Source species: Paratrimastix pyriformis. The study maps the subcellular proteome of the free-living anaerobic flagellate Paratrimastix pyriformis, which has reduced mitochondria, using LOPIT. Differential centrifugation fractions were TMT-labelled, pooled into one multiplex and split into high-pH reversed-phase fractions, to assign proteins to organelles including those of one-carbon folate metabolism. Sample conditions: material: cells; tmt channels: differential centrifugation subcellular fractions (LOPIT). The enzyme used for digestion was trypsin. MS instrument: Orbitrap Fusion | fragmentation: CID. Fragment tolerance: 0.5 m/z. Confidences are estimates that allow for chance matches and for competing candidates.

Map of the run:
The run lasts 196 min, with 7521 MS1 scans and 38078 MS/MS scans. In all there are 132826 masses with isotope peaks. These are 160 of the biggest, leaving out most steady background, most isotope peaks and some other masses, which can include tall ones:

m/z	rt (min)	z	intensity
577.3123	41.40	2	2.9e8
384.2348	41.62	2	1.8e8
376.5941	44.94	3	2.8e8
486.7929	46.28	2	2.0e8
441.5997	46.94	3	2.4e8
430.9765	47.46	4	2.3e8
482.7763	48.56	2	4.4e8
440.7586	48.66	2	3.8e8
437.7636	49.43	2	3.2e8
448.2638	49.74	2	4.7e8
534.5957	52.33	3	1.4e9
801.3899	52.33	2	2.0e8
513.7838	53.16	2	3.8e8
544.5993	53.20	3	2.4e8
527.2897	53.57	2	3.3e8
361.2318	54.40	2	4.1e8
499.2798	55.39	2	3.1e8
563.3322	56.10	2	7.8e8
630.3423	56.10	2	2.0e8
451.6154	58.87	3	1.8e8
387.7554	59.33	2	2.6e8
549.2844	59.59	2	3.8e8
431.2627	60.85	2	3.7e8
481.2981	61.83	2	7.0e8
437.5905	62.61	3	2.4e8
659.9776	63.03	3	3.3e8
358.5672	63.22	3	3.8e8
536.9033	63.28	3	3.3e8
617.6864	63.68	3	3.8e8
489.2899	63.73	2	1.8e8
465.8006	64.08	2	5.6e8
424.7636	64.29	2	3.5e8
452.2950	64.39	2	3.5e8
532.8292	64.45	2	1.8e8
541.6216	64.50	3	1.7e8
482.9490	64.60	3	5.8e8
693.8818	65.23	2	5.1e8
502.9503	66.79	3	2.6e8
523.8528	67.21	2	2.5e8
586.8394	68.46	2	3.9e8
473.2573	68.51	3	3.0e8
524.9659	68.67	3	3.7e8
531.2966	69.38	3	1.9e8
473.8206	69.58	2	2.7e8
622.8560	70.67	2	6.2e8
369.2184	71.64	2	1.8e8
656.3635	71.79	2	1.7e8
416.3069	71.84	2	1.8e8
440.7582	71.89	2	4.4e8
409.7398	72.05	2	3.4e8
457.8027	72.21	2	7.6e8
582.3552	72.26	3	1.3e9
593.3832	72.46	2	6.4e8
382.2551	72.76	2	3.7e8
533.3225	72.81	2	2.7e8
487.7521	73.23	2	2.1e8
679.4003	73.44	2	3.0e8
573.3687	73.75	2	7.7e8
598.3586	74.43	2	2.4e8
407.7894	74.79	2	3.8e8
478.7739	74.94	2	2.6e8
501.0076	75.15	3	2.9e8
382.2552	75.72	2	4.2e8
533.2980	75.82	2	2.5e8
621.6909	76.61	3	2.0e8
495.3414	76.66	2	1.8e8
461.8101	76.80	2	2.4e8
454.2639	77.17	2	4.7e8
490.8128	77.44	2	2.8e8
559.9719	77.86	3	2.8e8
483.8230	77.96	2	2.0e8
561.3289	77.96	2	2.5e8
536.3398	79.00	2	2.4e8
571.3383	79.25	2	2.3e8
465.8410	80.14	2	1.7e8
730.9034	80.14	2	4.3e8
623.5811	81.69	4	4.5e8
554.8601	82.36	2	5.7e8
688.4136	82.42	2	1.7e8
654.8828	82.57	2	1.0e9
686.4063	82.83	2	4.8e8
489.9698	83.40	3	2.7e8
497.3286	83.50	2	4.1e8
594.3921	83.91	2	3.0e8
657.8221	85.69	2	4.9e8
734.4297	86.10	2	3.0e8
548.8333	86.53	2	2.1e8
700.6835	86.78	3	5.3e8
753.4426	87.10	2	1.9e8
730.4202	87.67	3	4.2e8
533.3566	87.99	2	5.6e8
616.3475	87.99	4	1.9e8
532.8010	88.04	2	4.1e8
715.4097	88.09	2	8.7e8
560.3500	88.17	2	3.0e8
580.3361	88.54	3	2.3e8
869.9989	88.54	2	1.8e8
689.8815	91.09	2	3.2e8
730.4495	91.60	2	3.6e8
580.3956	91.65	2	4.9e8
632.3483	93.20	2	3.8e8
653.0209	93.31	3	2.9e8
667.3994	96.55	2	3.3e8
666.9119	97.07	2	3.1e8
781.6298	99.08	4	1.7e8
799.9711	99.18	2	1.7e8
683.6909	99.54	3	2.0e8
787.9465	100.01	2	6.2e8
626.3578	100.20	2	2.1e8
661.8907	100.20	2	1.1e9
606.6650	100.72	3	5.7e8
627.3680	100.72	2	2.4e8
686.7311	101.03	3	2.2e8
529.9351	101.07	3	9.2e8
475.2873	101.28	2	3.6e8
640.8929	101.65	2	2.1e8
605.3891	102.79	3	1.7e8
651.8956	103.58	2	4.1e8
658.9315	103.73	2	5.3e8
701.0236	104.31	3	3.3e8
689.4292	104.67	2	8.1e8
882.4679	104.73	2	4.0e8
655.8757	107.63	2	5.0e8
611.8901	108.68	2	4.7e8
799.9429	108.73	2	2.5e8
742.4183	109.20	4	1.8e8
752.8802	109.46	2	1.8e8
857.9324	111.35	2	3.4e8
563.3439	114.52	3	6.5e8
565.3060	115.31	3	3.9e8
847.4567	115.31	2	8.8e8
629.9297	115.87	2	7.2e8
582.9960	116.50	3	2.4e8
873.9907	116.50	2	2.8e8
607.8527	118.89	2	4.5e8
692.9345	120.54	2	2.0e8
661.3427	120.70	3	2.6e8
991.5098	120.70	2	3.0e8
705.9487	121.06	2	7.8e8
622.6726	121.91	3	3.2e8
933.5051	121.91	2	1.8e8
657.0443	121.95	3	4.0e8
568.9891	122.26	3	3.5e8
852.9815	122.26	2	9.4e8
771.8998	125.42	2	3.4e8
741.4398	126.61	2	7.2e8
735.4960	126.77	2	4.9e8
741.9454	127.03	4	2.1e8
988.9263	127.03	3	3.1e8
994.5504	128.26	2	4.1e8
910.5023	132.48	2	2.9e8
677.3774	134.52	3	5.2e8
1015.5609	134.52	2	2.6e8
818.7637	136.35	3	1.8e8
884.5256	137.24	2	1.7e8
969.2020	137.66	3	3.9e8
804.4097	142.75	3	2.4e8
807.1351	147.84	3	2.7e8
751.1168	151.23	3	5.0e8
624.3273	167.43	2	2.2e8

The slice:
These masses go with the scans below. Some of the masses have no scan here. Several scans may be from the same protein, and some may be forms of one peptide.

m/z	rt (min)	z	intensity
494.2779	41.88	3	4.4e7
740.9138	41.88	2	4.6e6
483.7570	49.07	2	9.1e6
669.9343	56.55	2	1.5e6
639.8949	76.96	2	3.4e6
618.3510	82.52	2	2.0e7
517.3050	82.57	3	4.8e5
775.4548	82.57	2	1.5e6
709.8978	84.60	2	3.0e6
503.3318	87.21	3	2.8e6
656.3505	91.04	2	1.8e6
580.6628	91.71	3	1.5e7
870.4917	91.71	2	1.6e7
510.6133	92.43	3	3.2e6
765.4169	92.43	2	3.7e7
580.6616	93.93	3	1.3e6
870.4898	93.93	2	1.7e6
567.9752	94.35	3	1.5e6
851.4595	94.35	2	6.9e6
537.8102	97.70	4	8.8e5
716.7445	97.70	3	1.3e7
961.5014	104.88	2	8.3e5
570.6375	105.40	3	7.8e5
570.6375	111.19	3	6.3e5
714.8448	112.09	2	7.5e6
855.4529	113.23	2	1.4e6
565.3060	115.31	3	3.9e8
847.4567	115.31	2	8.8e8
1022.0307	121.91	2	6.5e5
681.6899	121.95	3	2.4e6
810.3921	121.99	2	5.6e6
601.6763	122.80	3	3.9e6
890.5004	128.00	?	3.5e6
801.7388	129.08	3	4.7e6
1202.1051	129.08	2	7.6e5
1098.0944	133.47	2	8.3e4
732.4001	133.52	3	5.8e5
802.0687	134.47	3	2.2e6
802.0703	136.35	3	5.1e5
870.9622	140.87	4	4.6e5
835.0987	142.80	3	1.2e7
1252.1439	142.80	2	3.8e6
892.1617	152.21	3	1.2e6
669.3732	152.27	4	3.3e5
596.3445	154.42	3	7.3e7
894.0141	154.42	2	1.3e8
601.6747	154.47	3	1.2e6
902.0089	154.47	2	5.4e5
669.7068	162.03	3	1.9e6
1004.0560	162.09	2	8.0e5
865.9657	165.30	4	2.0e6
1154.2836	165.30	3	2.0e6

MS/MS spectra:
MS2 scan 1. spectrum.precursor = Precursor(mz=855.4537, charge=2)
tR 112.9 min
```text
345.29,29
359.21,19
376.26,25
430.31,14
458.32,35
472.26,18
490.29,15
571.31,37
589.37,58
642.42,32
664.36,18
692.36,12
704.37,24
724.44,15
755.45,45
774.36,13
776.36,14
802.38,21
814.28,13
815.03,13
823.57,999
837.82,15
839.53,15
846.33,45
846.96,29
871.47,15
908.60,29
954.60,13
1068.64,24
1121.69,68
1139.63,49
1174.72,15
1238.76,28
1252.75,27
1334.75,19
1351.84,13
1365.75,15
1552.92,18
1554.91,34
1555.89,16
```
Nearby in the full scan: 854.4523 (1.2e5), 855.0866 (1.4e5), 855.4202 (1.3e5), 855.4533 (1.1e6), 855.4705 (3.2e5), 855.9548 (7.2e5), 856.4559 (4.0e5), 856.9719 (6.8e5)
Ranking:
* (tmt)-EIGYM(ox)FGQYK(tmt) (confidence 0.90)
From: Glutamate dehydrogenase (PAPYR_6291, A0ABQ8UHX7)
Fragment annotation: 376.26 y1; 472.26 b2; 692.36 b4; 724.44 y4; 846.33 prec-H2O++; 1238.76 y8

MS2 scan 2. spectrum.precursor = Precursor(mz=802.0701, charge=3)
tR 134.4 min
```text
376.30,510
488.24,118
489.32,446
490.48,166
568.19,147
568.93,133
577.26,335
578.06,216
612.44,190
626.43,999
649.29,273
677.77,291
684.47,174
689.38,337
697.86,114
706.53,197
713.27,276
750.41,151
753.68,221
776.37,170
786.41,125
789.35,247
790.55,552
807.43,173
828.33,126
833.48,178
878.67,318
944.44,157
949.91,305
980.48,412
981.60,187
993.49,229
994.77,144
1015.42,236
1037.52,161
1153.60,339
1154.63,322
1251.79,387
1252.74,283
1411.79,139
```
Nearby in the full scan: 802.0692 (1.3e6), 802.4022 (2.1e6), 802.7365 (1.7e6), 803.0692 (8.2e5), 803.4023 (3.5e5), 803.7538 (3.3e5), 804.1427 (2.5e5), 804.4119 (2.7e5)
Ranking:
* (tmt)-TVC(cam)VSGFGN(deam)VC(cam)WGTC(cam)LK(tmt) (confidence 0.75)
From: Glutamate dehydrogenase (PAPYR_6291, A0ABQ8UHX7), if the peptide is right
Fragment annotation: 376.30 y1; 489.32 y2; 490.48 y2 13C; 577.26 b9++ or y7++; 626.43 b10++; 649.29 y3; 684.47 y9++; 689.38 b4; 706.53 b11++; 713.27 y10++; 750.41 y4; 776.37 b5; 786.41 y11++; 790.55 b12-H2O++; 807.43 y5; 828.33 b13++; 833.48 b6; 878.67 b14++; 980.48 b7; 981.60 b7 13C; 993.49 y6; 1015.42 b16++; 1037.52 b8 or y16++; 1153.60 y7; 1411.79 b11

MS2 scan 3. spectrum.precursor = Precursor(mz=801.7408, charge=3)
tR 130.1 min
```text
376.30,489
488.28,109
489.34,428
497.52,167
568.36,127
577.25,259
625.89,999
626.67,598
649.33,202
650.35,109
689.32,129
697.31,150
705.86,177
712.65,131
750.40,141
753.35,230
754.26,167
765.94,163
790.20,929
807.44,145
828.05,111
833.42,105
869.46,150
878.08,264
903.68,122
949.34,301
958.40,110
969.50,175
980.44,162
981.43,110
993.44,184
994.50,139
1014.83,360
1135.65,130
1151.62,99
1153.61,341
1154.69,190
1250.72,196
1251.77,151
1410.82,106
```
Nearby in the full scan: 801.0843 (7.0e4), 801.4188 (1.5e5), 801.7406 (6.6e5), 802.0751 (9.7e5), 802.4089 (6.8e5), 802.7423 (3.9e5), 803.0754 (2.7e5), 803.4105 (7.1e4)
Ranking:
* (tmt)-TVC(cam)VSGFGNVC(cam)WGTC(cam)LK(tmt) (confidence 0.99)
From: Glutamate dehydrogenase (PAPYR_6291, A0ABQ8UHX7)
Fragment annotation: 376.30 y1; 489.34 y2; 497.52 y6++; 577.25 y7++; 625.89 b10++; 649.33 y3; 650.35 y3 13C; 689.32 b4; 705.86 b11++; 712.65 y10++; 750.40 y4; 790.20 b12-H2O++; 807.44 y5; 833.42 b6; 878.08 b14++; 958.40 b15++; 980.44 b7; 981.43 b7 13C; 993.44 y6; 994.50 y6 13C; 1014.83 b16++; 1151.62 b9; 1153.61 y7; 1154.69 y7 13C; 1250.72 b10; 1251.77 b10 13C

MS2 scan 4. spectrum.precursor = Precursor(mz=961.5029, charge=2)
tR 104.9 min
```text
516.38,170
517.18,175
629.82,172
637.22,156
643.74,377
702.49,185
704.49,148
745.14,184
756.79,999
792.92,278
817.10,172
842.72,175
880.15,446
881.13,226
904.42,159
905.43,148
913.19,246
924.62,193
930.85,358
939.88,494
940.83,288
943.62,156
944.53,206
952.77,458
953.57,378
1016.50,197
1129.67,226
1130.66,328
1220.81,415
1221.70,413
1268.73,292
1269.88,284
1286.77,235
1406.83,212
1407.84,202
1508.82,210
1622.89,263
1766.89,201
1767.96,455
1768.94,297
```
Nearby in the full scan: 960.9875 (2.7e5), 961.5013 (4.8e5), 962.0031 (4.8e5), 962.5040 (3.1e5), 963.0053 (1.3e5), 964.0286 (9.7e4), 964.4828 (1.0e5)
Ranking:
* (tmt)-GQTWGGSLIRPEATGY (confidence 0.85)
From: Glutamate dehydrogenase (PAPYR_6291, A0ABQ8UHX7)
Fragment annotation: 516.38 b3; 637.22 y6; 643.74 b10++; 702.49 b4; 756.79 b12++; 842.72 b14++; 952.77 prec-H2O++; 1016.50 b8; 1129.67 b9; 1220.81 y12; 1268.73 b10-NH3; 1269.88 b10-NH3 13C; 1406.83 y13; 1407.84 y13 13C

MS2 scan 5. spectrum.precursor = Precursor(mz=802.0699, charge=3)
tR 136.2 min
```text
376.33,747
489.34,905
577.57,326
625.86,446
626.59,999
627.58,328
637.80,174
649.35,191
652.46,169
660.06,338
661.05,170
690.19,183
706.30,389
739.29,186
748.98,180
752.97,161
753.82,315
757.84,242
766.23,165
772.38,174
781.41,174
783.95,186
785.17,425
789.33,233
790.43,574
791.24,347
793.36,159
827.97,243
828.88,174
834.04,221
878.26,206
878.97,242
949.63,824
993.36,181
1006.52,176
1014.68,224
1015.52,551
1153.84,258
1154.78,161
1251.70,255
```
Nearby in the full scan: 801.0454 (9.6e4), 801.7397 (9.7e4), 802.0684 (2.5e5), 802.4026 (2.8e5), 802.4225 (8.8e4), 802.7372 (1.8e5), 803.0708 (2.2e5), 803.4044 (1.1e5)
Relative to scan 3, this peptide measures about 0.99 Da heavier. Shared peaks include that scan's b11++, b14++, y1, y2, y3, y6 and y7.
Ranking:
* (tmt)-TVC(cam)VSGFGN(deam)VC(cam)WGTC(cam)LK(tmt) (confidence 0.50)
From: Glutamate dehydrogenase (PAPYR_6291, A0ABQ8UHX7), if the peptide is right
Fragment annotation: 376.33 y1; 489.34 y2; 626.59 b10++; 649.35 y3; 706.30 b11++; 790.43 b12-H2O++ or y5-NH3; 827.97 b13++; 878.26 b14++; 949.63 b15-H2O++; 993.36 y6; 1153.84 y7; 1154.78 y7 13C; 1251.70 b10

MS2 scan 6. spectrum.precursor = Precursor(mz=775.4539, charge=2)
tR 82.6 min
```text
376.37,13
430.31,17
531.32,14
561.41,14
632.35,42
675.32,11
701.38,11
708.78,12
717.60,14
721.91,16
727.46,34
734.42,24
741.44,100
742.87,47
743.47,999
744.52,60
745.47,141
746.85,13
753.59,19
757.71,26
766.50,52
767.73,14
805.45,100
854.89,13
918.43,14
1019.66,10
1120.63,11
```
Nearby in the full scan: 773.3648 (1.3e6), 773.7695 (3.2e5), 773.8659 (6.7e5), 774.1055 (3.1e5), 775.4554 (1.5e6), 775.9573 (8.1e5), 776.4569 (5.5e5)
Ranking:
* (tmt)-SLTTLPM(ox)GGAK(tmt) (confidence 0.99)
From: Glutamate dehydrogenase (PAPYR_6291, A0ABQ8UHX7)
Fragment annotation: 561.41 y4; 632.35 b4; 727.46 b5-H2O; 745.47 b5; 766.50 prec-H2O++; 805.45 y6

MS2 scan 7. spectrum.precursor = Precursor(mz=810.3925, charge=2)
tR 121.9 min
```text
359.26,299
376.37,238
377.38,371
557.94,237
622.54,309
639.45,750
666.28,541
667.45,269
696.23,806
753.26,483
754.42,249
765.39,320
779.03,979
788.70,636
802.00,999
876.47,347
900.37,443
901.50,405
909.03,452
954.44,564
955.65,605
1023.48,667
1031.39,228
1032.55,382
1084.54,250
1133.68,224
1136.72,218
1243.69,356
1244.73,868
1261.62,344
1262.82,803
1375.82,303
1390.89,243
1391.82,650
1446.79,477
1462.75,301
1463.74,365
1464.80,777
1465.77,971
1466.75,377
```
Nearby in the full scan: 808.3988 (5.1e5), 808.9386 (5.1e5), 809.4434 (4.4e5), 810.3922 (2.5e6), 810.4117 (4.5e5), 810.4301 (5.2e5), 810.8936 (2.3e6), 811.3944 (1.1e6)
Ranking:
* (tmt)-FC(cam)Q(deam)SFMTELAR (confidence 0.99)
From: Glutamate dehydrogenase (PAPYR_6291, A0ABQ8UHX7)
Fragment annotation: 359.26 y3; 622.54 y10++; 666.28 b3; 667.45 b3 13C; 753.26 b4; 754.42 b4 13C; 900.37 b5; 954.44 y8; 1031.39 b6; 1243.69 y10; 1261.62 b8

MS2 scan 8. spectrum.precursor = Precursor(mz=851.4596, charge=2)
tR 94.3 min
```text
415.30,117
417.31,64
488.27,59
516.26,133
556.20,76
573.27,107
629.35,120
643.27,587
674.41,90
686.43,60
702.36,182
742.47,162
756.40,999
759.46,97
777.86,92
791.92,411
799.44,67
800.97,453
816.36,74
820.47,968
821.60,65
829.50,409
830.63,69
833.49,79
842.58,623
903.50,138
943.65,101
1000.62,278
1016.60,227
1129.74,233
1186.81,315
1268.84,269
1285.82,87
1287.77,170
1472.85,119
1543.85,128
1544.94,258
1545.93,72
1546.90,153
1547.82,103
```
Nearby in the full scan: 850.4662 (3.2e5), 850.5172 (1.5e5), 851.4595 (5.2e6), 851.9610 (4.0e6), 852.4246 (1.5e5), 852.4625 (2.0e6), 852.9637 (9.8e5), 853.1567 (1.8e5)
Relative to scan 4, the neutral mass is about 220.09 Da lighter. Recurring here: scan 4's b3, b4, b8, b9, b10++ and b12++. Moved by the same mass: that scan's y6 to 417.31 (y4 here), y12 to 1000.62 (y10 here), y13 to 1186.81 (y11 here).
Ranking:
* (tmt)-GQTWGGSLIRPEAT (confidence 0.99)
From: Glutamate dehydrogenase (PAPYR_6291, A0ABQ8UHX7)
Fragment annotation: 415.30 b2; 417.31 y4; 488.27 a3; 516.26 b3; 556.20 y5-NH3; 573.27 y5; 643.27 b10++; 674.41 a4; 686.43 y6; 702.36 b4; 742.47 b5-NH3; 756.40 b12++; 759.46 b5; 791.92 b13++; 816.36 b6; 842.58 prec-H2O++; 903.50 b7; 943.65 y9; 1000.62 y10; 1016.60 b8; 1129.74 b9; 1186.81 y11; 1268.84 b10-NH3; 1285.82 b10; 1287.77 y12

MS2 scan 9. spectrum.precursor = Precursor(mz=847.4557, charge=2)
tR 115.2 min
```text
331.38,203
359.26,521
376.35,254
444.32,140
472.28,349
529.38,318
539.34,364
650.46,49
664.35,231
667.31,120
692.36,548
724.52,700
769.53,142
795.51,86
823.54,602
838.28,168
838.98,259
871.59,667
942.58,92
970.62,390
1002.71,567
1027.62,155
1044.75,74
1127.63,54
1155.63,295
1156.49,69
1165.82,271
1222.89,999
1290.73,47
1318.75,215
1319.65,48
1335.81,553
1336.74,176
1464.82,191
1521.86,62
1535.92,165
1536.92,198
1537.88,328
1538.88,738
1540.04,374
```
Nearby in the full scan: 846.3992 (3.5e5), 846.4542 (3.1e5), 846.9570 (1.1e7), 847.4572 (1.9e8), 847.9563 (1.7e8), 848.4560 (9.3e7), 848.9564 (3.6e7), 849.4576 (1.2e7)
Against scan 1, this peptide measures about 16.00 Da lighter. The peaks in common include scan 1's b2, b4, y1 and y4. Moved by the same mass: that scan's y8 to 1222.89.
Ranking:
* (tmt)-EIGYMFGQYK(tmt) (confidence 0.99)
From: Glutamate dehydrogenase (PAPYR_6291, A0ABQ8UHX7)
Fragment annotation: 331.38 a1; 359.26 b1; 376.35 y1; 444.32 a2; 472.28 b2; 529.38 b3; 539.34 y2; 650.46 y3-NH3; 664.35 a4; 667.31 y3; 692.36 b4; 724.52 y4; 795.51 a5; 823.54 b5; 838.28 prec-H2O++; 871.59 y5; 942.58 a6; 970.62 b6; 1002.71 y6; 1027.62 b7; 1127.63 a8; 1155.63 b8; 1156.49 b8 13C; 1165.82 y7; 1222.89 y8; 1290.73 a9; 1318.75 b9; 1319.65 b9 13C; 1335.81 y9; 1336.74 y9 13C

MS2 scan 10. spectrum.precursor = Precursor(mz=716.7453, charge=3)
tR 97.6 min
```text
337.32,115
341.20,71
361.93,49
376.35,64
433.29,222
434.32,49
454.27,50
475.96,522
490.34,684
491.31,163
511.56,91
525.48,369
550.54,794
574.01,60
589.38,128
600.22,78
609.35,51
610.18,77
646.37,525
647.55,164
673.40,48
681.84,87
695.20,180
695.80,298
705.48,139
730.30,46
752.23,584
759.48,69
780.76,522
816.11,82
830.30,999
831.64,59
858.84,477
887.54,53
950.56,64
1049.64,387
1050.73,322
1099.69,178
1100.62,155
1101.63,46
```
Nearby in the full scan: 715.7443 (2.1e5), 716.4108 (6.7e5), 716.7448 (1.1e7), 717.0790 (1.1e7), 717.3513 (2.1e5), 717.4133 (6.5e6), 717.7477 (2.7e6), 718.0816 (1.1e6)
Ranking:
* (tmt)-HIGANIDVPAGDIGVGGK(tmt) (confidence 0.99)
From: Glutamate dehydrogenase (PAPYR_6291, A0ABQ8UHX7)
Fragment annotation: 361.93 b5++; 376.35 y1; 433.29 y2; 434.32 y2 13C; 475.96 b7++; 490.34 y3; 491.31 y3 13C; 525.48 b8++; 550.54 y10++; 574.01 b9++; 589.38 y4; 609.35 b10++; 646.37 y5; 647.55 y5 13C; 695.80 b12++; 752.23 b13++; 759.48 y6; 780.76 b14++; 830.30 b15++; 858.84 b16++; 950.56 b7; 1049.64 b8; 1050.73 b8 13C; 1099.69 y10; 1100.62 y10 13C

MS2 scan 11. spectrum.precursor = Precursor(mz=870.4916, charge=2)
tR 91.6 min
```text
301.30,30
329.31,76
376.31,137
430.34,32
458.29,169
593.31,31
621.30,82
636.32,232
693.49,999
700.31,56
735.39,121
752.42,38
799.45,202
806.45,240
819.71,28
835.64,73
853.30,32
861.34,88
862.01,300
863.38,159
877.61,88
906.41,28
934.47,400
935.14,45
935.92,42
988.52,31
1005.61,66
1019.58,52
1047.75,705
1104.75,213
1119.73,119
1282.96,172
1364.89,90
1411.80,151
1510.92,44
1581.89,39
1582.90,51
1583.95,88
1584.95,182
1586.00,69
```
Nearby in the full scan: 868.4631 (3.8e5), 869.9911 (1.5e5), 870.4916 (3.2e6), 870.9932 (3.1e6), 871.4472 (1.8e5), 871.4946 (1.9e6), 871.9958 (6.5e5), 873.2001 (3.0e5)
Ranking:
* (tmt)-VQ(deam)YNQAIGPYK(tmt) (confidence 0.99)
From: Glutamate dehydrogenase (PAPYR_6291, A0ABQ8UHX7)
Fragment annotation: 301.30 a1; 329.31 b1; 376.31 y1; 430.34 a2; 458.29 b2; 593.31 a3; 621.30 b3; 636.32 y3; 693.49 y4; 735.39 b4; 806.45 y5; 835.64 a5; 861.34 prec-H2O++; 863.38 b5; 877.61 y6; 906.41 a6; 934.47 b6; 988.52 y7-NH3; 1005.61 y7; 1019.58 a7; 1047.75 b7; 1104.75 b8; 1119.73 y8; 1282.96 y9; 1364.89 b10; 1411.80 y10

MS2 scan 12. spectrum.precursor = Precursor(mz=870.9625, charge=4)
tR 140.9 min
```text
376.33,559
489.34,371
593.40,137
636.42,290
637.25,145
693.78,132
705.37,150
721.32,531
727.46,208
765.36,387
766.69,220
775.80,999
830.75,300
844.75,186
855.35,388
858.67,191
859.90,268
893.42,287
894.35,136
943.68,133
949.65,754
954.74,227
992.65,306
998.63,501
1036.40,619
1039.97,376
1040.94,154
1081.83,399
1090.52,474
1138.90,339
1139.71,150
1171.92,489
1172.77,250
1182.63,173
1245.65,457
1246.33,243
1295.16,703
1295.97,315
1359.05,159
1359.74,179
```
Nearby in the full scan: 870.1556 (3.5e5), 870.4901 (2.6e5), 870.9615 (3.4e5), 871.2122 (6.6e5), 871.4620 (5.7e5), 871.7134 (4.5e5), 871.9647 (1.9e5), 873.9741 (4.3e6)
Ranking:
* (tmt)-GQTW(kyn)GGSLIRPEATGYGLTYFVQEM(ox)LK(tmt) (confidence 0.75)
From: Glutamate dehydrogenase (PAPYR_6291, A0ABQ8UHX7), if the peptide is right
Fragment annotation: 376.33 y1; 489.34 y2; 636.42 y3; 637.25 y3 13C; 765.36 y4; 844.75 b14++; 893.42 y5; 894.35 y5 13C; 954.74 b16++; 992.65 y6; 1039.97 b18++; 1090.52 b19++; 1171.92 b20++; 1295.16 b22++; 1359.05 b23++; 1359.74 y22++

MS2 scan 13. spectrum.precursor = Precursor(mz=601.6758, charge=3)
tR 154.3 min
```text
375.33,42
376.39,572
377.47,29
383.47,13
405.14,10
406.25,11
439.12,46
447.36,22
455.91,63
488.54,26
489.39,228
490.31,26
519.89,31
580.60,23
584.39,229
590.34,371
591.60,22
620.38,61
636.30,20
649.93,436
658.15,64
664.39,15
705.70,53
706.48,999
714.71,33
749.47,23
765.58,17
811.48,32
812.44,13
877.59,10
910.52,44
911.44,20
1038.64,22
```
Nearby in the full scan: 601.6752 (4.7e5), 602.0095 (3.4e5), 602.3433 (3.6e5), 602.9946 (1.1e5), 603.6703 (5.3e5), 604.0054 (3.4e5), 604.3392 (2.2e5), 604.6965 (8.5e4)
Ranking:
* (tmt)-GLTYFVQEM(ox)LK(tmt) (confidence 0.99)
From: Glutamate dehydrogenase (PAPYR_6291, A0ABQ8UHX7)
Fragment annotation: 376.39 y1; 377.47 y1 13C; 455.91 b6++; 489.39 y2; 490.31 y2 13C; 519.89 b7++; 584.39 b8++; 664.39 b4; 811.48 b5; 812.44 b5 13C; 910.52 b6; 911.44 b6 13C; 1038.64 b7

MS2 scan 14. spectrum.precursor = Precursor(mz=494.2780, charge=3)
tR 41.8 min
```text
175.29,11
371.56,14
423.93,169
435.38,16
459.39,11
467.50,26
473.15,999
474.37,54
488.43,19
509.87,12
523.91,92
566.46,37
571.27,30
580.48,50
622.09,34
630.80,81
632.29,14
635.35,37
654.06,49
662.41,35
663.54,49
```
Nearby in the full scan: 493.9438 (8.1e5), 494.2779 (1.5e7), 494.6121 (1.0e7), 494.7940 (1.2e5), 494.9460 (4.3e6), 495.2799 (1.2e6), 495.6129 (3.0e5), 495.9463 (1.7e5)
Ranking:
* (tmt)-GK(tmt)SDAEIM(ox)R (confidence 0.98)
From: Glutamate dehydrogenase (PAPYR_6291, A0ABQ8UHX7)
Fragment annotation: 423.93 b4++; 523.91 b6++; 580.48 b7++; 635.35 y5; 654.06 b8++

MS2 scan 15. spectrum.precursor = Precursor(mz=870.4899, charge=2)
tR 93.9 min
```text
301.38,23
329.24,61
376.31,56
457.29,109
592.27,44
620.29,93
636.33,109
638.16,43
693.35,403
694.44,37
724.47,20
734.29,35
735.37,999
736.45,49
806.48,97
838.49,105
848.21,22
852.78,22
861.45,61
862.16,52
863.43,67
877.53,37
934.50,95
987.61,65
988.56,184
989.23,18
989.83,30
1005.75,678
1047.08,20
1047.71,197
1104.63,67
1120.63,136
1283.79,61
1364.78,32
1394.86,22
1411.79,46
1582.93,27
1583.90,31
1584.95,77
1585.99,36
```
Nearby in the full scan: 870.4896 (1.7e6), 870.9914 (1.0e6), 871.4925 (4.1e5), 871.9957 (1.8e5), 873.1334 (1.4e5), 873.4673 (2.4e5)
The same precursor as scan 11, but 2 min later. A modification may sit on another residue here, which would move the fragments between the two sites. The peaks in common include that scan's b10, y1, y3, y4, y5, y6, y7 and y10.
Ranking:
* (tmt)-VQYN(deam)QAIGPYK(tmt) (confidence 0.98)
From: Glutamate dehydrogenase (PAPYR_6291, A0ABQ8UHX7)
Fragment annotation: 301.38 a1; 329.24 b1; 376.31 y1; 457.29 b2; 592.27 a3; 620.29 b3; 636.33 y3; 693.35 y4; 694.44 y4 13C; 735.37 b4; 736.45 b4 13C; 806.48 y5; 861.45 prec-H2O++; 863.43 b5; 877.53 y6; 934.50 b6; 987.61 y7-H2O; 988.56 y7-NH3; 1005.75 y7; 1047.71 b7; 1104.63 b8; 1120.63 y8; 1283.79 y9; 1364.78 b10; 1394.86 y10-NH3; 1411.79 y10

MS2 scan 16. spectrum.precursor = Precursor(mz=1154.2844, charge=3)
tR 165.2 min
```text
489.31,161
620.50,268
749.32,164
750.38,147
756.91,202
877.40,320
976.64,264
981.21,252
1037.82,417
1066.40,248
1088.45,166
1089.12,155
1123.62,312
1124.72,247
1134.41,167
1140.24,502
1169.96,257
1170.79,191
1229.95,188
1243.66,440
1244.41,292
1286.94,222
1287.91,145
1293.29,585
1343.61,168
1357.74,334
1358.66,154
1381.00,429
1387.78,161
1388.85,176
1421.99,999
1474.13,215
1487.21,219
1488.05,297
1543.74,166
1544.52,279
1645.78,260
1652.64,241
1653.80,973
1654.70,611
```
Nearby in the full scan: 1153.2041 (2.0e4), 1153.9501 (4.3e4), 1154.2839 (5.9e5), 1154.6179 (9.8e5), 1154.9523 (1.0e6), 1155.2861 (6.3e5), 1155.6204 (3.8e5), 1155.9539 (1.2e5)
Ranking:
* (tmt)-GQTWGGSLIRPEATGYGLTYFVQEMLK(tmt) (confidence 0.90)
From: Glutamate dehydrogenase (PAPYR_6291, A0ABQ8UHX7)
Fragment annotation: 489.31 y2; 620.50 y3; 749.32 y4; 756.91 b12++; 877.40 y5; 976.64 y6; 981.21 b17++; 1037.82 b18++; 1088.45 b19++ or y17++; 1123.62 y7; 1124.72 y7 13C; 1169.96 b20++; 1286.94 y8; 1287.91 y8 13C; 1387.78 y9; 1487.21 b25++; 1543.74 b26++

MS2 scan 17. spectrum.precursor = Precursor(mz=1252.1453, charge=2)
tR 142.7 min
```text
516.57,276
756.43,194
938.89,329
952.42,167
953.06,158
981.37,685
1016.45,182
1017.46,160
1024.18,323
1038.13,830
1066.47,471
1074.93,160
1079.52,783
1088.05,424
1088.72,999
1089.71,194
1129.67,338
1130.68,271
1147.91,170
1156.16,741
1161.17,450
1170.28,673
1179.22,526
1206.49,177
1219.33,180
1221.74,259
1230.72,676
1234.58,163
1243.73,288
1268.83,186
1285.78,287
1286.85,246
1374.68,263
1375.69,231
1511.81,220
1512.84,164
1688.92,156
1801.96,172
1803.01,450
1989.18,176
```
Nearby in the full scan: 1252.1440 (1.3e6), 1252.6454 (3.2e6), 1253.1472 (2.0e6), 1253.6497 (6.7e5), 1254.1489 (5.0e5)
Against scan 4, the neutral mass is about 581.28 Da heavier. The peaks in common include that scan's b8, b9 and b12++. Shifted by that mass: scan 4's y12 to 1801.96 (y17 here).
Ranking:
* (tmt)-GQTWGGSLIRPEATGYGLTYF (confidence 0.90)
From: Glutamate dehydrogenase (PAPYR_6291, A0ABQ8UHX7)
Fragment annotation: 756.43 b12++; 981.37 b17++; 1016.45 b8; 1088.05 b19++; 1129.67 b9; 1130.68 b9 13C; 1268.83 b10-NH3; 1285.78 b10; 1286.85 b10 13C; 1374.68 y12; 1375.69 y12 13C; 1511.81 b12; 1512.84 b12 13C; 1801.96 y17

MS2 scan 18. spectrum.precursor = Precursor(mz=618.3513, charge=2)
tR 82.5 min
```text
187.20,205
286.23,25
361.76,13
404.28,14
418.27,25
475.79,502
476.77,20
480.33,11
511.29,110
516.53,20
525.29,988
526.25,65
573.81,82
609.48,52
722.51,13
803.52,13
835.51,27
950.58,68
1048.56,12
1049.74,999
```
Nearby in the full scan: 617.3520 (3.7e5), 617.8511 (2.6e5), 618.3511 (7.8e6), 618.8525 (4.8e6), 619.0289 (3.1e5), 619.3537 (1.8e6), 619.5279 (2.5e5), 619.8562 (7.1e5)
Relative to scan 10, this peptide measures about 912.53 Da lighter. Shared peaks include scan 10's b7, b7++, b8, b8++ and b9++. Shifted by that mass: scan 10's y10 to 187.20 (y2 here).
Ranking:
* (tmt)-HIGANIDVPA (confidence 0.99)
From: Glutamate dehydrogenase (PAPYR_6291, A0ABQ8UHX7)
Fragment annotation: 187.20 y2; 286.23 y3; 418.27 b6++; 475.79 b7++; 480.33 b2; 525.29 b8++; 573.81 b9++; 609.48 prec-H2O++; 722.51 b5; 835.51 b6; 950.58 b7; 1049.74 b8

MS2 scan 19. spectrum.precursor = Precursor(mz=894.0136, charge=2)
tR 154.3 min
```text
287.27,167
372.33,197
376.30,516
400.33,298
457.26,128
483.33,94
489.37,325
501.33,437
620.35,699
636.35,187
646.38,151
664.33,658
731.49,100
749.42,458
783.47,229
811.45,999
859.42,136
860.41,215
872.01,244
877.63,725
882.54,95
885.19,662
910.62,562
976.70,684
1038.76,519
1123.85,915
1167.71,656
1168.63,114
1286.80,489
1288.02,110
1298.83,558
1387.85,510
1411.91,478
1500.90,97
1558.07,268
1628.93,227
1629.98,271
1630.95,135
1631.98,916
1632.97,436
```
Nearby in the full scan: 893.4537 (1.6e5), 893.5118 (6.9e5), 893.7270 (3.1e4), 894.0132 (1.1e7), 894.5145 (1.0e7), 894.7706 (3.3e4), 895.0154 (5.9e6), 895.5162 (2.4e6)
Against scan 13, the neutral mass is about 15.99 Da lighter. The peaks in common include scan 13's b4, b5, b6, b7, y1 and y2.
Ranking:
* (tmt)-GLTYFVQEMLK(tmt) (confidence 0.99)
From: Glutamate dehydrogenase (PAPYR_6291, A0ABQ8UHX7)
Fragment annotation: 287.27 b1; 372.33 a2; 376.30 y1; 400.33 b2; 483.33 b3-H2O; 489.37 y2; 501.33 b3; 620.35 y3; 636.35 a4; 646.38 b4-H2O; 664.33 b4; 731.49 y4-H2O; 749.42 y4; 783.47 a5; 811.45 b5; 877.63 y5; 882.54 a6; 885.19 prec-H2O++; 910.62 b6; 976.70 y6; 1038.76 b7; 1123.85 y7; 1167.71 b8; 1168.63 b8 13C; 1286.80 y8; 1298.83 b9; 1387.85 y9; 1411.91 b10; 1500.90 y10

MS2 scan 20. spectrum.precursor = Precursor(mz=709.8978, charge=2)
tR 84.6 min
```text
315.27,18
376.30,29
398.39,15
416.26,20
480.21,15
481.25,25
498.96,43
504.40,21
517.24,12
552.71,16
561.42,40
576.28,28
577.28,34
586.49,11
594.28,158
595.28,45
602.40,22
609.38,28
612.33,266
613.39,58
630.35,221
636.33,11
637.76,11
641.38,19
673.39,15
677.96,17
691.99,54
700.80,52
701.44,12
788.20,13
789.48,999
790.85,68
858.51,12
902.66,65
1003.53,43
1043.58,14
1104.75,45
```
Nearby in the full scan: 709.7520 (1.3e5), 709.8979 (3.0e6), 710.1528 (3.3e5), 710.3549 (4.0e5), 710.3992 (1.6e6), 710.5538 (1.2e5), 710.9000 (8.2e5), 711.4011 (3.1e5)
Ranking:
* NSLTTLPMGGAK(tmt) (confidence 0.99)
From: Glutamate dehydrogenase (PAPYR_6291, A0ABQ8UHX7)
Fragment annotation: 376.30 y1; 416.26 b4; 504.40 y3; 561.42 y4; 602.40 a6; 609.38 y10++; 612.33 b6-H2O; 630.35 b6; 789.48 y6; 858.51 b8; 902.66 y7; 1003.53 y8; 1043.58 b11; 1104.75 y9

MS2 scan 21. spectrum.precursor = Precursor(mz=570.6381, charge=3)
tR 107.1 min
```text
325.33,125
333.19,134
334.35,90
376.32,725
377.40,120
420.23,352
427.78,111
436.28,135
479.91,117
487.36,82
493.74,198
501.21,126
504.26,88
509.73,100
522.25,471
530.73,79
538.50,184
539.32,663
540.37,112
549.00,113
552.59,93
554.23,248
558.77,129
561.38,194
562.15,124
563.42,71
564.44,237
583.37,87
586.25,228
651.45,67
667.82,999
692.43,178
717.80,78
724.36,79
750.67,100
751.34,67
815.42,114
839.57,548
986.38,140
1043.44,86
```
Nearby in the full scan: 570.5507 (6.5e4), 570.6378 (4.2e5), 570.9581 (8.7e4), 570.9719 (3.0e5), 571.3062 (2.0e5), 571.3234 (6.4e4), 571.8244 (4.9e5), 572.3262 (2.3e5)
The same neutral mass as scan 1, at another charge, but 6 min earlier. The peaks in common include that scan's b4, y1 and y4.
Ranking:
* (tmt)-EIGYM(ox)FGQYK(tmt) (confidence 0.99)
From: Glutamate dehydrogenase (PAPYR_6291, A0ABQ8UHX7)
Fragment annotation: 376.32 y1; 377.40 y1 13C; 420.23 b5++; 436.28 y5++; 493.74 b6++; 509.73 y6++; 522.25 b7++; 539.32 y2; 540.37 y2 13C; 586.25 b8++; 667.82 b9++; 692.43 b4; 724.36 y4; 839.57 b5; 986.38 b6; 1043.44 b7

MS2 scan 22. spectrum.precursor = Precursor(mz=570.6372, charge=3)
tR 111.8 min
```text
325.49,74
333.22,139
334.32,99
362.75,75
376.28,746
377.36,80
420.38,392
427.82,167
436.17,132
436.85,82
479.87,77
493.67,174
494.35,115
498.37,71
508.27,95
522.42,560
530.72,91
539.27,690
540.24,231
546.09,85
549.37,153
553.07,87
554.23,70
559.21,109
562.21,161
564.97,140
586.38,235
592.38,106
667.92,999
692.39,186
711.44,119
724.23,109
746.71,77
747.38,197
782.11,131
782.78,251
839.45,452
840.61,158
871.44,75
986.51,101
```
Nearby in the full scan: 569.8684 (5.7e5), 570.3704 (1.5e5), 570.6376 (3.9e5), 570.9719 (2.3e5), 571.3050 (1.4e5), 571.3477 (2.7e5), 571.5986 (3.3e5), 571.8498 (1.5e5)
Same precursor as scan 21, but 5 min later. Recurring here: that scan's b6, b6++, b7++, b8++, b9++, y1, y2 and y5++.
Ranking:
* (tmt)-EIGYM(ox)FGQYK(tmt) (confidence 0.99)
From: Glutamate dehydrogenase (PAPYR_6291, A0ABQ8UHX7)
Fragment annotation: 362.75 y4++; 376.28 y1; 377.36 y1 13C; 420.38 b5++; 436.17 y5++; 493.67 b6++; 522.42 b7++; 539.27 y2; 540.24 y2 13C; 564.97 prec-H2O+++; 586.38 b8++; 667.92 b9++; 692.39 b4; 839.45 b5; 840.61 b5 13C; 871.44 y5; 986.51 b6

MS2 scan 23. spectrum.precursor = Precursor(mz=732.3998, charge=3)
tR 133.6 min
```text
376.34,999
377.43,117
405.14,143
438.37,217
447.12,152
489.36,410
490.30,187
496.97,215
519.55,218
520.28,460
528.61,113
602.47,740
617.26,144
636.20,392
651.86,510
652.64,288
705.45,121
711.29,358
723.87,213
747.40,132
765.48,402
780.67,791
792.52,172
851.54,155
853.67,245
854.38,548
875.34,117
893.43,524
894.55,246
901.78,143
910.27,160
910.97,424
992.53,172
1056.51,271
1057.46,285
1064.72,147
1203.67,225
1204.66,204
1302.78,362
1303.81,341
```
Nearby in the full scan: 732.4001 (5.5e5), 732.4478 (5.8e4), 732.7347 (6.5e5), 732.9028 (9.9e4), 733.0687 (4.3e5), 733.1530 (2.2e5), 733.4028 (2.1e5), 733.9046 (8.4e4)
Compared with scan 13, the neutral mass is about 392.17 Da heavier. Recurring here: that scan's y1 and y2. Shifted by that mass, divided by the ion's charge: scan 13's b4 to 1056.51 (b8 here), b5 to 1203.67 (b9 here), b8++ to 780.67 (b12++ here).
Ranking:
* (tmt)-ATGYGLTYFVQEM(ox)LK(tmt) (confidence 0.99)
From: Glutamate dehydrogenase (PAPYR_6291, A0ABQ8UHX7)
Fragment annotation: 376.34 y1; 377.43 y1 13C; 447.12 b7++ or y5++; 489.36 y2; 496.97 y6++; 528.61 b8++; 602.47 b9++; 636.20 y3; 651.86 y8++ or b10++; 747.40 y4-H2O; 765.48 y4; 780.67 b12++; 792.52 b6; 854.38 b13++; 893.43 y5 or b7; 992.53 y6; 1056.51 b8; 1203.67 b9; 1204.66 b9 13C; 1302.78 y8 or b10

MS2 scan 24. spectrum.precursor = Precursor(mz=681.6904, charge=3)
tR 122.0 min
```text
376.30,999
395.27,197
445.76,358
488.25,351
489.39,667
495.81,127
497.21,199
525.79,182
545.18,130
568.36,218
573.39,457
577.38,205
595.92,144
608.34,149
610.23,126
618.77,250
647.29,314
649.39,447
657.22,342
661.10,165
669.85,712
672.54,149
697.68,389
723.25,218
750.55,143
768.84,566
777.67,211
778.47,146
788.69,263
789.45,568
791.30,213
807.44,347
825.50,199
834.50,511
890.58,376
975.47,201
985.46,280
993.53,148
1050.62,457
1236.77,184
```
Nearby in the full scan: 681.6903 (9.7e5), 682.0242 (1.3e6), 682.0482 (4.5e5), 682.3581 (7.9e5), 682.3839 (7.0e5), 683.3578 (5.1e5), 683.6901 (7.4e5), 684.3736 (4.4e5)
Relative to scan 3, this peptide measures about 360.15 Da lighter. The peaks in common include that scan's y1, y2, y3, y4, y5, y6, y6++ and y7++. Shifted by that mass, divided by the ion's charge: scan 3's b9 to 791.30 (b6 here), b10 to 890.58 (b7 here), b10++ to 445.76 (b7++ here), b11++ to 525.79 (b8++ here), b14++ to 697.68 (b11++ here).
Ranking:
* (tmt)-VSGFGNVC(cam)WGTC(cam)LK(tmt) (confidence 0.99)
From: Glutamate dehydrogenase (PAPYR_6291, A0ABQ8UHX7)
Fragment annotation: 376.30 y1; 445.76 b7++; 489.39 y2; 497.21 y6++; 525.79 b8++; 568.36 y7-H2O++; 577.38 y7++; 618.77 b9++; 647.29 b10++; 649.39 y3; 697.68 b11++; 750.55 y4; 768.84 b12-H2O++; 777.67 b12++ or y11-NH3++; 789.45 y5-H2O; 791.30 b6; 807.44 y5; 825.50 b13-H2O++; 834.50 b13++; 890.58 b7; 975.47 y6-H2O; 993.53 y6; 1050.62 b8; 1236.77 b9

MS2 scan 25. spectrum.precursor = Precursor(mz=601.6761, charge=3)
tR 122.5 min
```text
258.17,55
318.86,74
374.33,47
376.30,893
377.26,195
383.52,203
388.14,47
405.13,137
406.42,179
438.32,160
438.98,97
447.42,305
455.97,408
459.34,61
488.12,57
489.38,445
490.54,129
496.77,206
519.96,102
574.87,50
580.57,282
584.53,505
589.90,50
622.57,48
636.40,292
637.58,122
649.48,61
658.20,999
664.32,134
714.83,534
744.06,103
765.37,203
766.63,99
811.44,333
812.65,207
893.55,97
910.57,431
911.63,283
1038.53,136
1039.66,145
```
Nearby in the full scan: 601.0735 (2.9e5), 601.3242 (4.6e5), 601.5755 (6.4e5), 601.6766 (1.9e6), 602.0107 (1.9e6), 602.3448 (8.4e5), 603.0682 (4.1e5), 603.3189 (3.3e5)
The same precursor as scan 13, but 32 min earlier. Shared peaks include scan 13's b5, b6, b6++, b7, b7++, b8++, y1 and y2.
Ranking:
* (tmt)-GLTYFVQEM(ox)LK(tmt) (confidence 0.99)
From: Glutamate dehydrogenase (PAPYR_6291, A0ABQ8UHX7)
Fragment annotation: 318.86 y3++; 376.30 y1; 377.26 y1 13C; 406.42 b5++; 438.32 y5-H2O++; 447.42 y5++; 455.97 b6++; 489.38 y2; 490.54 y2 13C; 496.77 y6++; 519.96 b7++; 584.53 b8++; 636.40 y3; 637.58 y3 13C; 658.20 b9++; 664.32 b4; 714.83 b10++; 765.37 y4; 811.44 b5; 893.55 y5; 910.57 b6; 911.63 b6 13C; 1038.53 b7

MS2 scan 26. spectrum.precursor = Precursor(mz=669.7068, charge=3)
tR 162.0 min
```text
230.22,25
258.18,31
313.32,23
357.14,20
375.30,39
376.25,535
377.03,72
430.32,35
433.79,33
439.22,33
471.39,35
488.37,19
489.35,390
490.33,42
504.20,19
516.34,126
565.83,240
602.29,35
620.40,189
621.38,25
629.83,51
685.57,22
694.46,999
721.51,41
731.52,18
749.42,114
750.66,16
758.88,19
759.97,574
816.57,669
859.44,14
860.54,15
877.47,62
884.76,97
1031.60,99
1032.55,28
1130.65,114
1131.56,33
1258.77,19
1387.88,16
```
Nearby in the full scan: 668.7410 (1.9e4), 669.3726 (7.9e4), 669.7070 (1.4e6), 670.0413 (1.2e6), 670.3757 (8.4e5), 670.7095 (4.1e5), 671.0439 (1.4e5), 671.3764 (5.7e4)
Relative to scan 19, this peptide measures about 220.09 Da heavier. The peaks in common include scan 19's y1, y2, y4 and y5. Shifted by that mass: that scan's b3 to 721.51 (b5 here), b5 to 1031.60 (b7 here), b6 to 1130.65 (b8 here), b7 to 1258.77 (b9 here).
Ranking:
* (tmt)-GYGLTYFVQEMLK(tmt) (confidence 0.99)
From: Glutamate dehydrogenase (PAPYR_6291, A0ABQ8UHX7)
Fragment annotation: 375.30 y4++; 376.25 y1; 433.79 b6-H2O++; 439.22 y5++; 471.39 y2-H2O; 489.35 y2; 490.33 y2 13C; 516.34 b7++; 565.83 b8++; 620.40 y3 or b4; 629.83 b9++; 694.46 y9++ or b10++; 721.51 b5; 749.42 y4; 759.97 b11++; 816.57 b12++; 877.47 y5; 1031.60 b7; 1032.55 b7 13C; 1130.65 b8; 1131.56 b8 13C; 1258.77 b9

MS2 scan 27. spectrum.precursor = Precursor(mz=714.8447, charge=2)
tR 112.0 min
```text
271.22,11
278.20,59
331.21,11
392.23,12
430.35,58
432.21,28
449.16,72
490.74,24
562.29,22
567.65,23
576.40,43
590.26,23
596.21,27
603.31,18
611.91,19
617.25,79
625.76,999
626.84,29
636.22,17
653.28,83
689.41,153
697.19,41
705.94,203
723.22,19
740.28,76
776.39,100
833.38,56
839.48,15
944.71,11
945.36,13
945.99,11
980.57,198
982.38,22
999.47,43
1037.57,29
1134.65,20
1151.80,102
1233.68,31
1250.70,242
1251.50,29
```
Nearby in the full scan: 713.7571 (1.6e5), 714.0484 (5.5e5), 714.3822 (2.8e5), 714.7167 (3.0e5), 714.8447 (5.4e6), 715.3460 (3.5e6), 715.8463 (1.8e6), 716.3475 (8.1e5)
Relative to scan 3, the neutral mass is about 974.53 Da lighter. Shared peaks include scan 3's b4, b6, b7, b9 and b10.
Ranking:
* (tmt)-TVC(cam)VSGFGNVC(cam) (confidence 0.99)
From: Glutamate dehydrogenase (PAPYR_6291, A0ABQ8UHX7)
Fragment annotation: 278.20 y2; 331.21 b1; 392.23 y3; 430.35 b2; 432.21 y4-NH3; 449.16 y4; 562.29 a3; 590.26 b3; 596.21 y5; 653.28 y6; 689.41 b4; 705.94 prec-H2O++; 740.28 y7; 776.39 b5; 833.38 b6; 980.57 b7; 982.38 y9-NH3; 999.47 y9; 1037.57 b8; 1151.80 b9; 1233.68 b10-NH3; 1250.70 b10; 1251.50 b10 13C

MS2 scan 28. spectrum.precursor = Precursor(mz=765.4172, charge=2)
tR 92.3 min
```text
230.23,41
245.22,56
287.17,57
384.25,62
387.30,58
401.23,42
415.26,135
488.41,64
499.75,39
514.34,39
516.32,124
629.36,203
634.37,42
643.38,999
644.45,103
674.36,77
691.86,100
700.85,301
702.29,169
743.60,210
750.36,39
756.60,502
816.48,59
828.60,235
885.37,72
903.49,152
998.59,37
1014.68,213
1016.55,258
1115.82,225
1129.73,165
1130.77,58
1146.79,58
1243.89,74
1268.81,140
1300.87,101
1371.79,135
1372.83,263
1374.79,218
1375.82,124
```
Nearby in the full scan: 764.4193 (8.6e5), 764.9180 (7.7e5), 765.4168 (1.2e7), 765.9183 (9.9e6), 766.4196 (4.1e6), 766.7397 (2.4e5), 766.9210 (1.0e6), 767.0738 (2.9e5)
Against scan 8, this peptide measures about 172.08 Da lighter. The peaks in common include that scan's b2, b3, b4, b6, b7, b8, b9 and b10++. Moved by the same mass: scan 8's y4 to 245.22 (y2 here), y5 to 401.23 (y3 here), y6 to 514.34 (y4 here), y10 to 828.60 (y8 here), y11 to 1014.68 (y9 here).
Ranking:
* (tmt)-GQTWGGSLIRPE (confidence 0.99)
From: Glutamate dehydrogenase (PAPYR_6291, A0ABQ8UHX7)
Fragment annotation: 245.22 y2; 287.17 b1; 384.25 y3-NH3; 387.30 a2; 401.23 y3; 415.26 b2; 488.41 a3; 514.34 y4; 516.32 b3; 643.38 b10++; 674.36 a4; 691.86 b11++; 702.29 b4; 756.60 prec-H2O++; 816.48 b6; 828.60 y8; 885.37 b7-H2O; 903.49 b7; 998.59 b8-H2O; 1014.68 y9; 1016.55 b8; 1115.82 y10; 1129.73 b9; 1130.77 b9 13C; 1243.89 y11; 1268.81 b10-NH3

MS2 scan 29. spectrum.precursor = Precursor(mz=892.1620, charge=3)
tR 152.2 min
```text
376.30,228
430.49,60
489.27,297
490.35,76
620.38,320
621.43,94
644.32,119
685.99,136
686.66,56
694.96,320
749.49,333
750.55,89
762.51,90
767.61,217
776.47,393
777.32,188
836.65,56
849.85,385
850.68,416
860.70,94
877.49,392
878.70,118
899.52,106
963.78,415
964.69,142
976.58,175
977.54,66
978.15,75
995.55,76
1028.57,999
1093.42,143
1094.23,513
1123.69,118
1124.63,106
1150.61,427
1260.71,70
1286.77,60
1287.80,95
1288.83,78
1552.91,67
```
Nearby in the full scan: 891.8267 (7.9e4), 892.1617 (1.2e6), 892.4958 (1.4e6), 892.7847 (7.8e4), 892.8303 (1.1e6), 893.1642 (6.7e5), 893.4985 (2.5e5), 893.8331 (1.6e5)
Compared with scan 26, this peptide measures about 667.37 Da heavier. Shared peaks include scan 26's y1, y4 and y5. Shifted by that mass, divided by the ion's charge: scan 26's b7++ to 849.85 (b13++ here), b8++ to 899.52 (b14++ here), b9++ to 963.78 (b15++ here), b11++ to 1093.42 (b17++ here).
Ranking:
* (tmt)-IRPEATGYGLTYFVQEMLK(tmt) (confidence 0.99)
From: Glutamate dehydrogenase (PAPYR_6291, A0ABQ8UHX7)
Fragment annotation: 376.30 y1; 489.27 y2 or y6++; 620.38 y3; 621.43 y3 13C; 644.32 b10++ or y8++; 685.99 b11-H2O++ or y9-NH3++; 749.49 y4; 750.55 y4 13C; 767.61 b12-H2O++; 776.47 b12++; 849.85 b13++; 877.49 y5; 899.52 b14++; 963.78 b15++; 976.58 y6; 977.54 y6 13C; 1093.42 b17++; 1123.69 y7; 1124.63 y7 13C; 1286.77 y8; 1287.80 b10; 1288.83 b10 13C

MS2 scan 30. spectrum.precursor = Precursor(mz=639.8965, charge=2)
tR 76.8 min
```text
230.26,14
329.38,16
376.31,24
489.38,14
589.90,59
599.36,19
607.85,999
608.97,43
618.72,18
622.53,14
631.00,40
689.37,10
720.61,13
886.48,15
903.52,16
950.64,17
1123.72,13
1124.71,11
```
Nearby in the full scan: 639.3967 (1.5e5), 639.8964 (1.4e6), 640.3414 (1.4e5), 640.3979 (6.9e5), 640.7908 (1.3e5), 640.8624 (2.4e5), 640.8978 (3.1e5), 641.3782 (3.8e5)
Ranking:
* (tmt)-VNM(ox)SIIK(tmt) (confidence 0.80)
From: Glutamate dehydrogenase (PAPYR_6291, A0ABQ8UHX7), if the peptide is right
Fragment annotation: 376.31 y1; 489.38 y2; 631.00 prec-H2O++; 903.52 b6

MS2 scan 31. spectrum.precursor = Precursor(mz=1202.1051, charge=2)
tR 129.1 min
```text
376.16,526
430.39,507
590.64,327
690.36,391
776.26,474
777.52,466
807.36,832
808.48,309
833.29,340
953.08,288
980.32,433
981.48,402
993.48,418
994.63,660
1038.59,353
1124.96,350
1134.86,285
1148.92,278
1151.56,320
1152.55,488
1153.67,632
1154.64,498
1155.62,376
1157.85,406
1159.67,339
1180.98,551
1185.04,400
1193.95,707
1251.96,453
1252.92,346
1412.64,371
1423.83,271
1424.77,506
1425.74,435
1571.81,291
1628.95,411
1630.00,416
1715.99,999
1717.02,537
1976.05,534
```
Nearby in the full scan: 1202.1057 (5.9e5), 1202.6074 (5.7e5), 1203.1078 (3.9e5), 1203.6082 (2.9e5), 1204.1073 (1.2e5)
Same neutral mass as scan 3, in a different charge state. Shared peaks include scan 3's b6, b7, b9, y1, y5, y6 and y7.
Ranking:
* (tmt)-TVC(cam)VSGFGNVC(cam)WGTC(cam)LK(tmt) (confidence 0.99)
From: Glutamate dehydrogenase (PAPYR_6291, A0ABQ8UHX7)
Fragment annotation: 376.16 y1; 430.39 b2; 776.26 b5; 807.36 y5; 808.48 y5 13C; 833.29 b6; 980.32 b7; 993.48 y6; 1151.56 b9; 1153.67 y7; 1154.64 y7 13C; 1423.83 y10

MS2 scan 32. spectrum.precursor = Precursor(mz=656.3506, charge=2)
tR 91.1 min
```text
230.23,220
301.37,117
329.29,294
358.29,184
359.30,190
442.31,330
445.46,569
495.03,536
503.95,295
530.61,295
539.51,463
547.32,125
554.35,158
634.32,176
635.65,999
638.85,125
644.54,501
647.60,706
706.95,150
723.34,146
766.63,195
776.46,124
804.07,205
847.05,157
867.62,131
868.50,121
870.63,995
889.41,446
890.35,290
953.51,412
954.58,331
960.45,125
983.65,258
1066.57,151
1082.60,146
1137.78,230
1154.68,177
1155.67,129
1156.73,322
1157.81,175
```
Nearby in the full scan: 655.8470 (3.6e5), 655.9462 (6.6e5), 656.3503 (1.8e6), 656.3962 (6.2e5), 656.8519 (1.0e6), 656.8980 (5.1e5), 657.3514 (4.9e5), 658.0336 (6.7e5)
Compared with scan 7, the neutral mass is about 308.08 Da lighter. Recurring here: scan 7's y3 and y8. Moved by the same mass: scan 7's b3 to 358.29 (b1 here), b4 to 445.46 (b2 here), b6 to 723.34 (b4 here), b8 to 953.51 (b6 here).
Ranking:
* (tmt)-QSFMTELAR (confidence 0.99)
From: Glutamate dehydrogenase (PAPYR_6291, A0ABQ8UHX7)
Fragment annotation: 358.29 b1; 359.30 y3; 445.46 b2; 647.60 prec-H2O++; 723.34 b4; 867.62 y7; 953.51 b6; 954.58 y8; 1066.57 b7; 1137.78 b8

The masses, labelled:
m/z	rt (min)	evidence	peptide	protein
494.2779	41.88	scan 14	(tmt)-GK(tmt)SDAEIM(ox)R	Glutamate dehydrogenase (A0ABQ8UHX7)
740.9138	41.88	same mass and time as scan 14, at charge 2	(tmt)-GK(tmt)SDAEIM(ox)R	Glutamate dehydrogenase (A0ABQ8UHX7)
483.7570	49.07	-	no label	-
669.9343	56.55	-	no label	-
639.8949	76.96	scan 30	(tmt)-VNM(ox)SIIK(tmt) (uncertain)	Glutamate dehydrogenase (A0ABQ8UHX7), if the peptide is right
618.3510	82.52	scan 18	(tmt)-HIGANIDVPA	Glutamate dehydrogenase (A0ABQ8UHX7)
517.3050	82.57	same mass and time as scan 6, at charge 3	(tmt)-SLTTLPM(ox)GGAK(tmt)	Glutamate dehydrogenase (A0ABQ8UHX7)
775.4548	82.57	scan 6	(tmt)-SLTTLPM(ox)GGAK(tmt)	Glutamate dehydrogenase (A0ABQ8UHX7)
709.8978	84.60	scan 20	NSLTTLPMGGAK(tmt)	Glutamate dehydrogenase (A0ABQ8UHX7)
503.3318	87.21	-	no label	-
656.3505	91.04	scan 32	(tmt)-QSFMTELAR	Glutamate dehydrogenase (A0ABQ8UHX7)
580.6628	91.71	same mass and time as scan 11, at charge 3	(tmt)-VQ(deam)YNQAIGPYK(tmt)	Glutamate dehydrogenase (A0ABQ8UHX7)
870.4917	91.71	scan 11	(tmt)-VQ(deam)YNQAIGPYK(tmt)	Glutamate dehydrogenase (A0ABQ8UHX7)
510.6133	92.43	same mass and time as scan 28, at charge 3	(tmt)-GQTWGGSLIRPE	Glutamate dehydrogenase (A0ABQ8UHX7)
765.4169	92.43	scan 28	(tmt)-GQTWGGSLIRPE	Glutamate dehydrogenase (A0ABQ8UHX7)
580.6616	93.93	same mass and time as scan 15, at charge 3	(tmt)-VQYN(deam)QAIGPYK(tmt)	Glutamate dehydrogenase (A0ABQ8UHX7)
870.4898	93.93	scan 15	(tmt)-VQYN(deam)QAIGPYK(tmt)	Glutamate dehydrogenase (A0ABQ8UHX7)
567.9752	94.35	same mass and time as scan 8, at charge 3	(tmt)-GQTWGGSLIRPEAT	Glutamate dehydrogenase (A0ABQ8UHX7)
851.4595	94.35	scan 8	(tmt)-GQTWGGSLIRPEAT	Glutamate dehydrogenase (A0ABQ8UHX7)
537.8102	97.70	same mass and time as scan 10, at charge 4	(tmt)-HIGANIDVPAGDIGVGGK(tmt)	Glutamate dehydrogenase (A0ABQ8UHX7)
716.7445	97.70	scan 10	(tmt)-HIGANIDVPAGDIGVGGK(tmt)	Glutamate dehydrogenase (A0ABQ8UHX7)
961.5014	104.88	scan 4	(tmt)-GQTWGGSLIRPEATGY	Glutamate dehydrogenase (A0ABQ8UHX7)
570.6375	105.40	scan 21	(tmt)-EIGYM(ox)FGQYK(tmt)	Glutamate dehydrogenase (A0ABQ8UHX7)
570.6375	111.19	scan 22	(tmt)-EIGYM(ox)FGQYK(tmt)	Glutamate dehydrogenase (A0ABQ8UHX7)
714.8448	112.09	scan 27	(tmt)-TVC(cam)VSGFGNVC(cam)	Glutamate dehydrogenase (A0ABQ8UHX7)
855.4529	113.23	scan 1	(tmt)-EIGYM(ox)FGQYK(tmt)	Glutamate dehydrogenase (A0ABQ8UHX7)
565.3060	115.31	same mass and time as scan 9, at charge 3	(tmt)-EIGYMFGQYK(tmt)	Glutamate dehydrogenase (A0ABQ8UHX7)
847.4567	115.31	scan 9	(tmt)-EIGYMFGQYK(tmt)	Glutamate dehydrogenase (A0ABQ8UHX7)
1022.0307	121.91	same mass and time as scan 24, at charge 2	(tmt)-VSGFGNVC(cam)WGTC(cam)LK(tmt)	Glutamate dehydrogenase (A0ABQ8UHX7)
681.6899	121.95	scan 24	(tmt)-VSGFGNVC(cam)WGTC(cam)LK(tmt)	Glutamate dehydrogenase (A0ABQ8UHX7)
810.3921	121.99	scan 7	(tmt)-FC(cam)Q(deam)SFMTELAR	Glutamate dehydrogenase (A0ABQ8UHX7)
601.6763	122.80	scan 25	(tmt)-GLTYFVQEM(ox)LK(tmt)	Glutamate dehydrogenase (A0ABQ8UHX7)
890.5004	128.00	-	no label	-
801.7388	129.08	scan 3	(tmt)-TVC(cam)VSGFGNVC(cam)WGTC(cam)LK(tmt)	Glutamate dehydrogenase (A0ABQ8UHX7)
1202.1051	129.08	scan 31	(tmt)-TVC(cam)VSGFGNVC(cam)WGTC(cam)LK(tmt)	Glutamate dehydrogenase (A0ABQ8UHX7)
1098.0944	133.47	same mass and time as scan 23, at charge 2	(tmt)-ATGYGLTYFVQEM(ox)LK(tmt)	Glutamate dehydrogenase (A0ABQ8UHX7)
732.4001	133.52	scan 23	(tmt)-ATGYGLTYFVQEM(ox)LK(tmt)	Glutamate dehydrogenase (A0ABQ8UHX7)
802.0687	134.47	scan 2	(tmt)-TVC(cam)VSGFGN(deam)VC(cam)WGTC(cam)LK(tmt) (uncertain)	Glutamate dehydrogenase (A0ABQ8UHX7), if the peptide is right
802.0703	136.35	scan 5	(tmt)-TVC(cam)VSGFGN(deam)VC(cam)WGTC(cam)LK(tmt) (uncertain)	Glutamate dehydrogenase (A0ABQ8UHX7), if the peptide is right
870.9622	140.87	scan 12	(tmt)-GQTW(kyn)GGSLIRPEATGYGLTYFVQEM(ox)LK(tmt) (uncertain)	Glutamate dehydrogenase (A0ABQ8UHX7), if the peptide is right
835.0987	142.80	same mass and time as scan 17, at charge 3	(tmt)-GQTWGGSLIRPEATGYGLTYF	Glutamate dehydrogenase (A0ABQ8UHX7)
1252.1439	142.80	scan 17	(tmt)-GQTWGGSLIRPEATGYGLTYF	Glutamate dehydrogenase (A0ABQ8UHX7)
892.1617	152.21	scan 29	(tmt)-IRPEATGYGLTYFVQEMLK(tmt)	Glutamate dehydrogenase (A0ABQ8UHX7)
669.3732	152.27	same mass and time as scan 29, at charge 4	(tmt)-IRPEATGYGLTYFVQEMLK(tmt)	Glutamate dehydrogenase (A0ABQ8UHX7)
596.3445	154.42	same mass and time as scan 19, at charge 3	(tmt)-GLTYFVQEMLK(tmt)	Glutamate dehydrogenase (A0ABQ8UHX7)
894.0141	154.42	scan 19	(tmt)-GLTYFVQEMLK(tmt)	Glutamate dehydrogenase (A0ABQ8UHX7)
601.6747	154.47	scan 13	(tmt)-GLTYFVQEM(ox)LK(tmt)	Glutamate dehydrogenase (A0ABQ8UHX7)
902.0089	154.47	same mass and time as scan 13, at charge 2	(tmt)-GLTYFVQEM(ox)LK(tmt)	Glutamate dehydrogenase (A0ABQ8UHX7)
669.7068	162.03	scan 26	(tmt)-GYGLTYFVQEMLK(tmt)	Glutamate dehydrogenase (A0ABQ8UHX7)
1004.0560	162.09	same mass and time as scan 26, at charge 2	(tmt)-GYGLTYFVQEMLK(tmt)	Glutamate dehydrogenase (A0ABQ8UHX7)
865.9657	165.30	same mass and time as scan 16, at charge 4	(tmt)-GQTWGGSLIRPEATGYGLTYFVQEMLK(tmt)	Glutamate dehydrogenase (A0ABQ8UHX7)
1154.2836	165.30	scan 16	(tmt)-GQTWGGSLIRPEATGYGLTYFVQEMLK(tmt)	Glutamate dehydrogenase (A0ABQ8UHX7)

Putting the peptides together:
- Scans 1, 3, 4, 6, 7, 8, 9, 10, 11, 13, 14, 15, 16, 17, 18, 19, 20, 21, 22, 23, 24, 25, 26, 27, 28, 29, 31 and 32: 21 peptides of Glutamate dehydrogenase (PAPYR_6291, A0ABQ8UHX7). These scans cover residues 80-90, 115-126, 135-182, 196-222 and 232-248 of its 447 residues. Scans 2, 5, 12 and 30 may belong here too.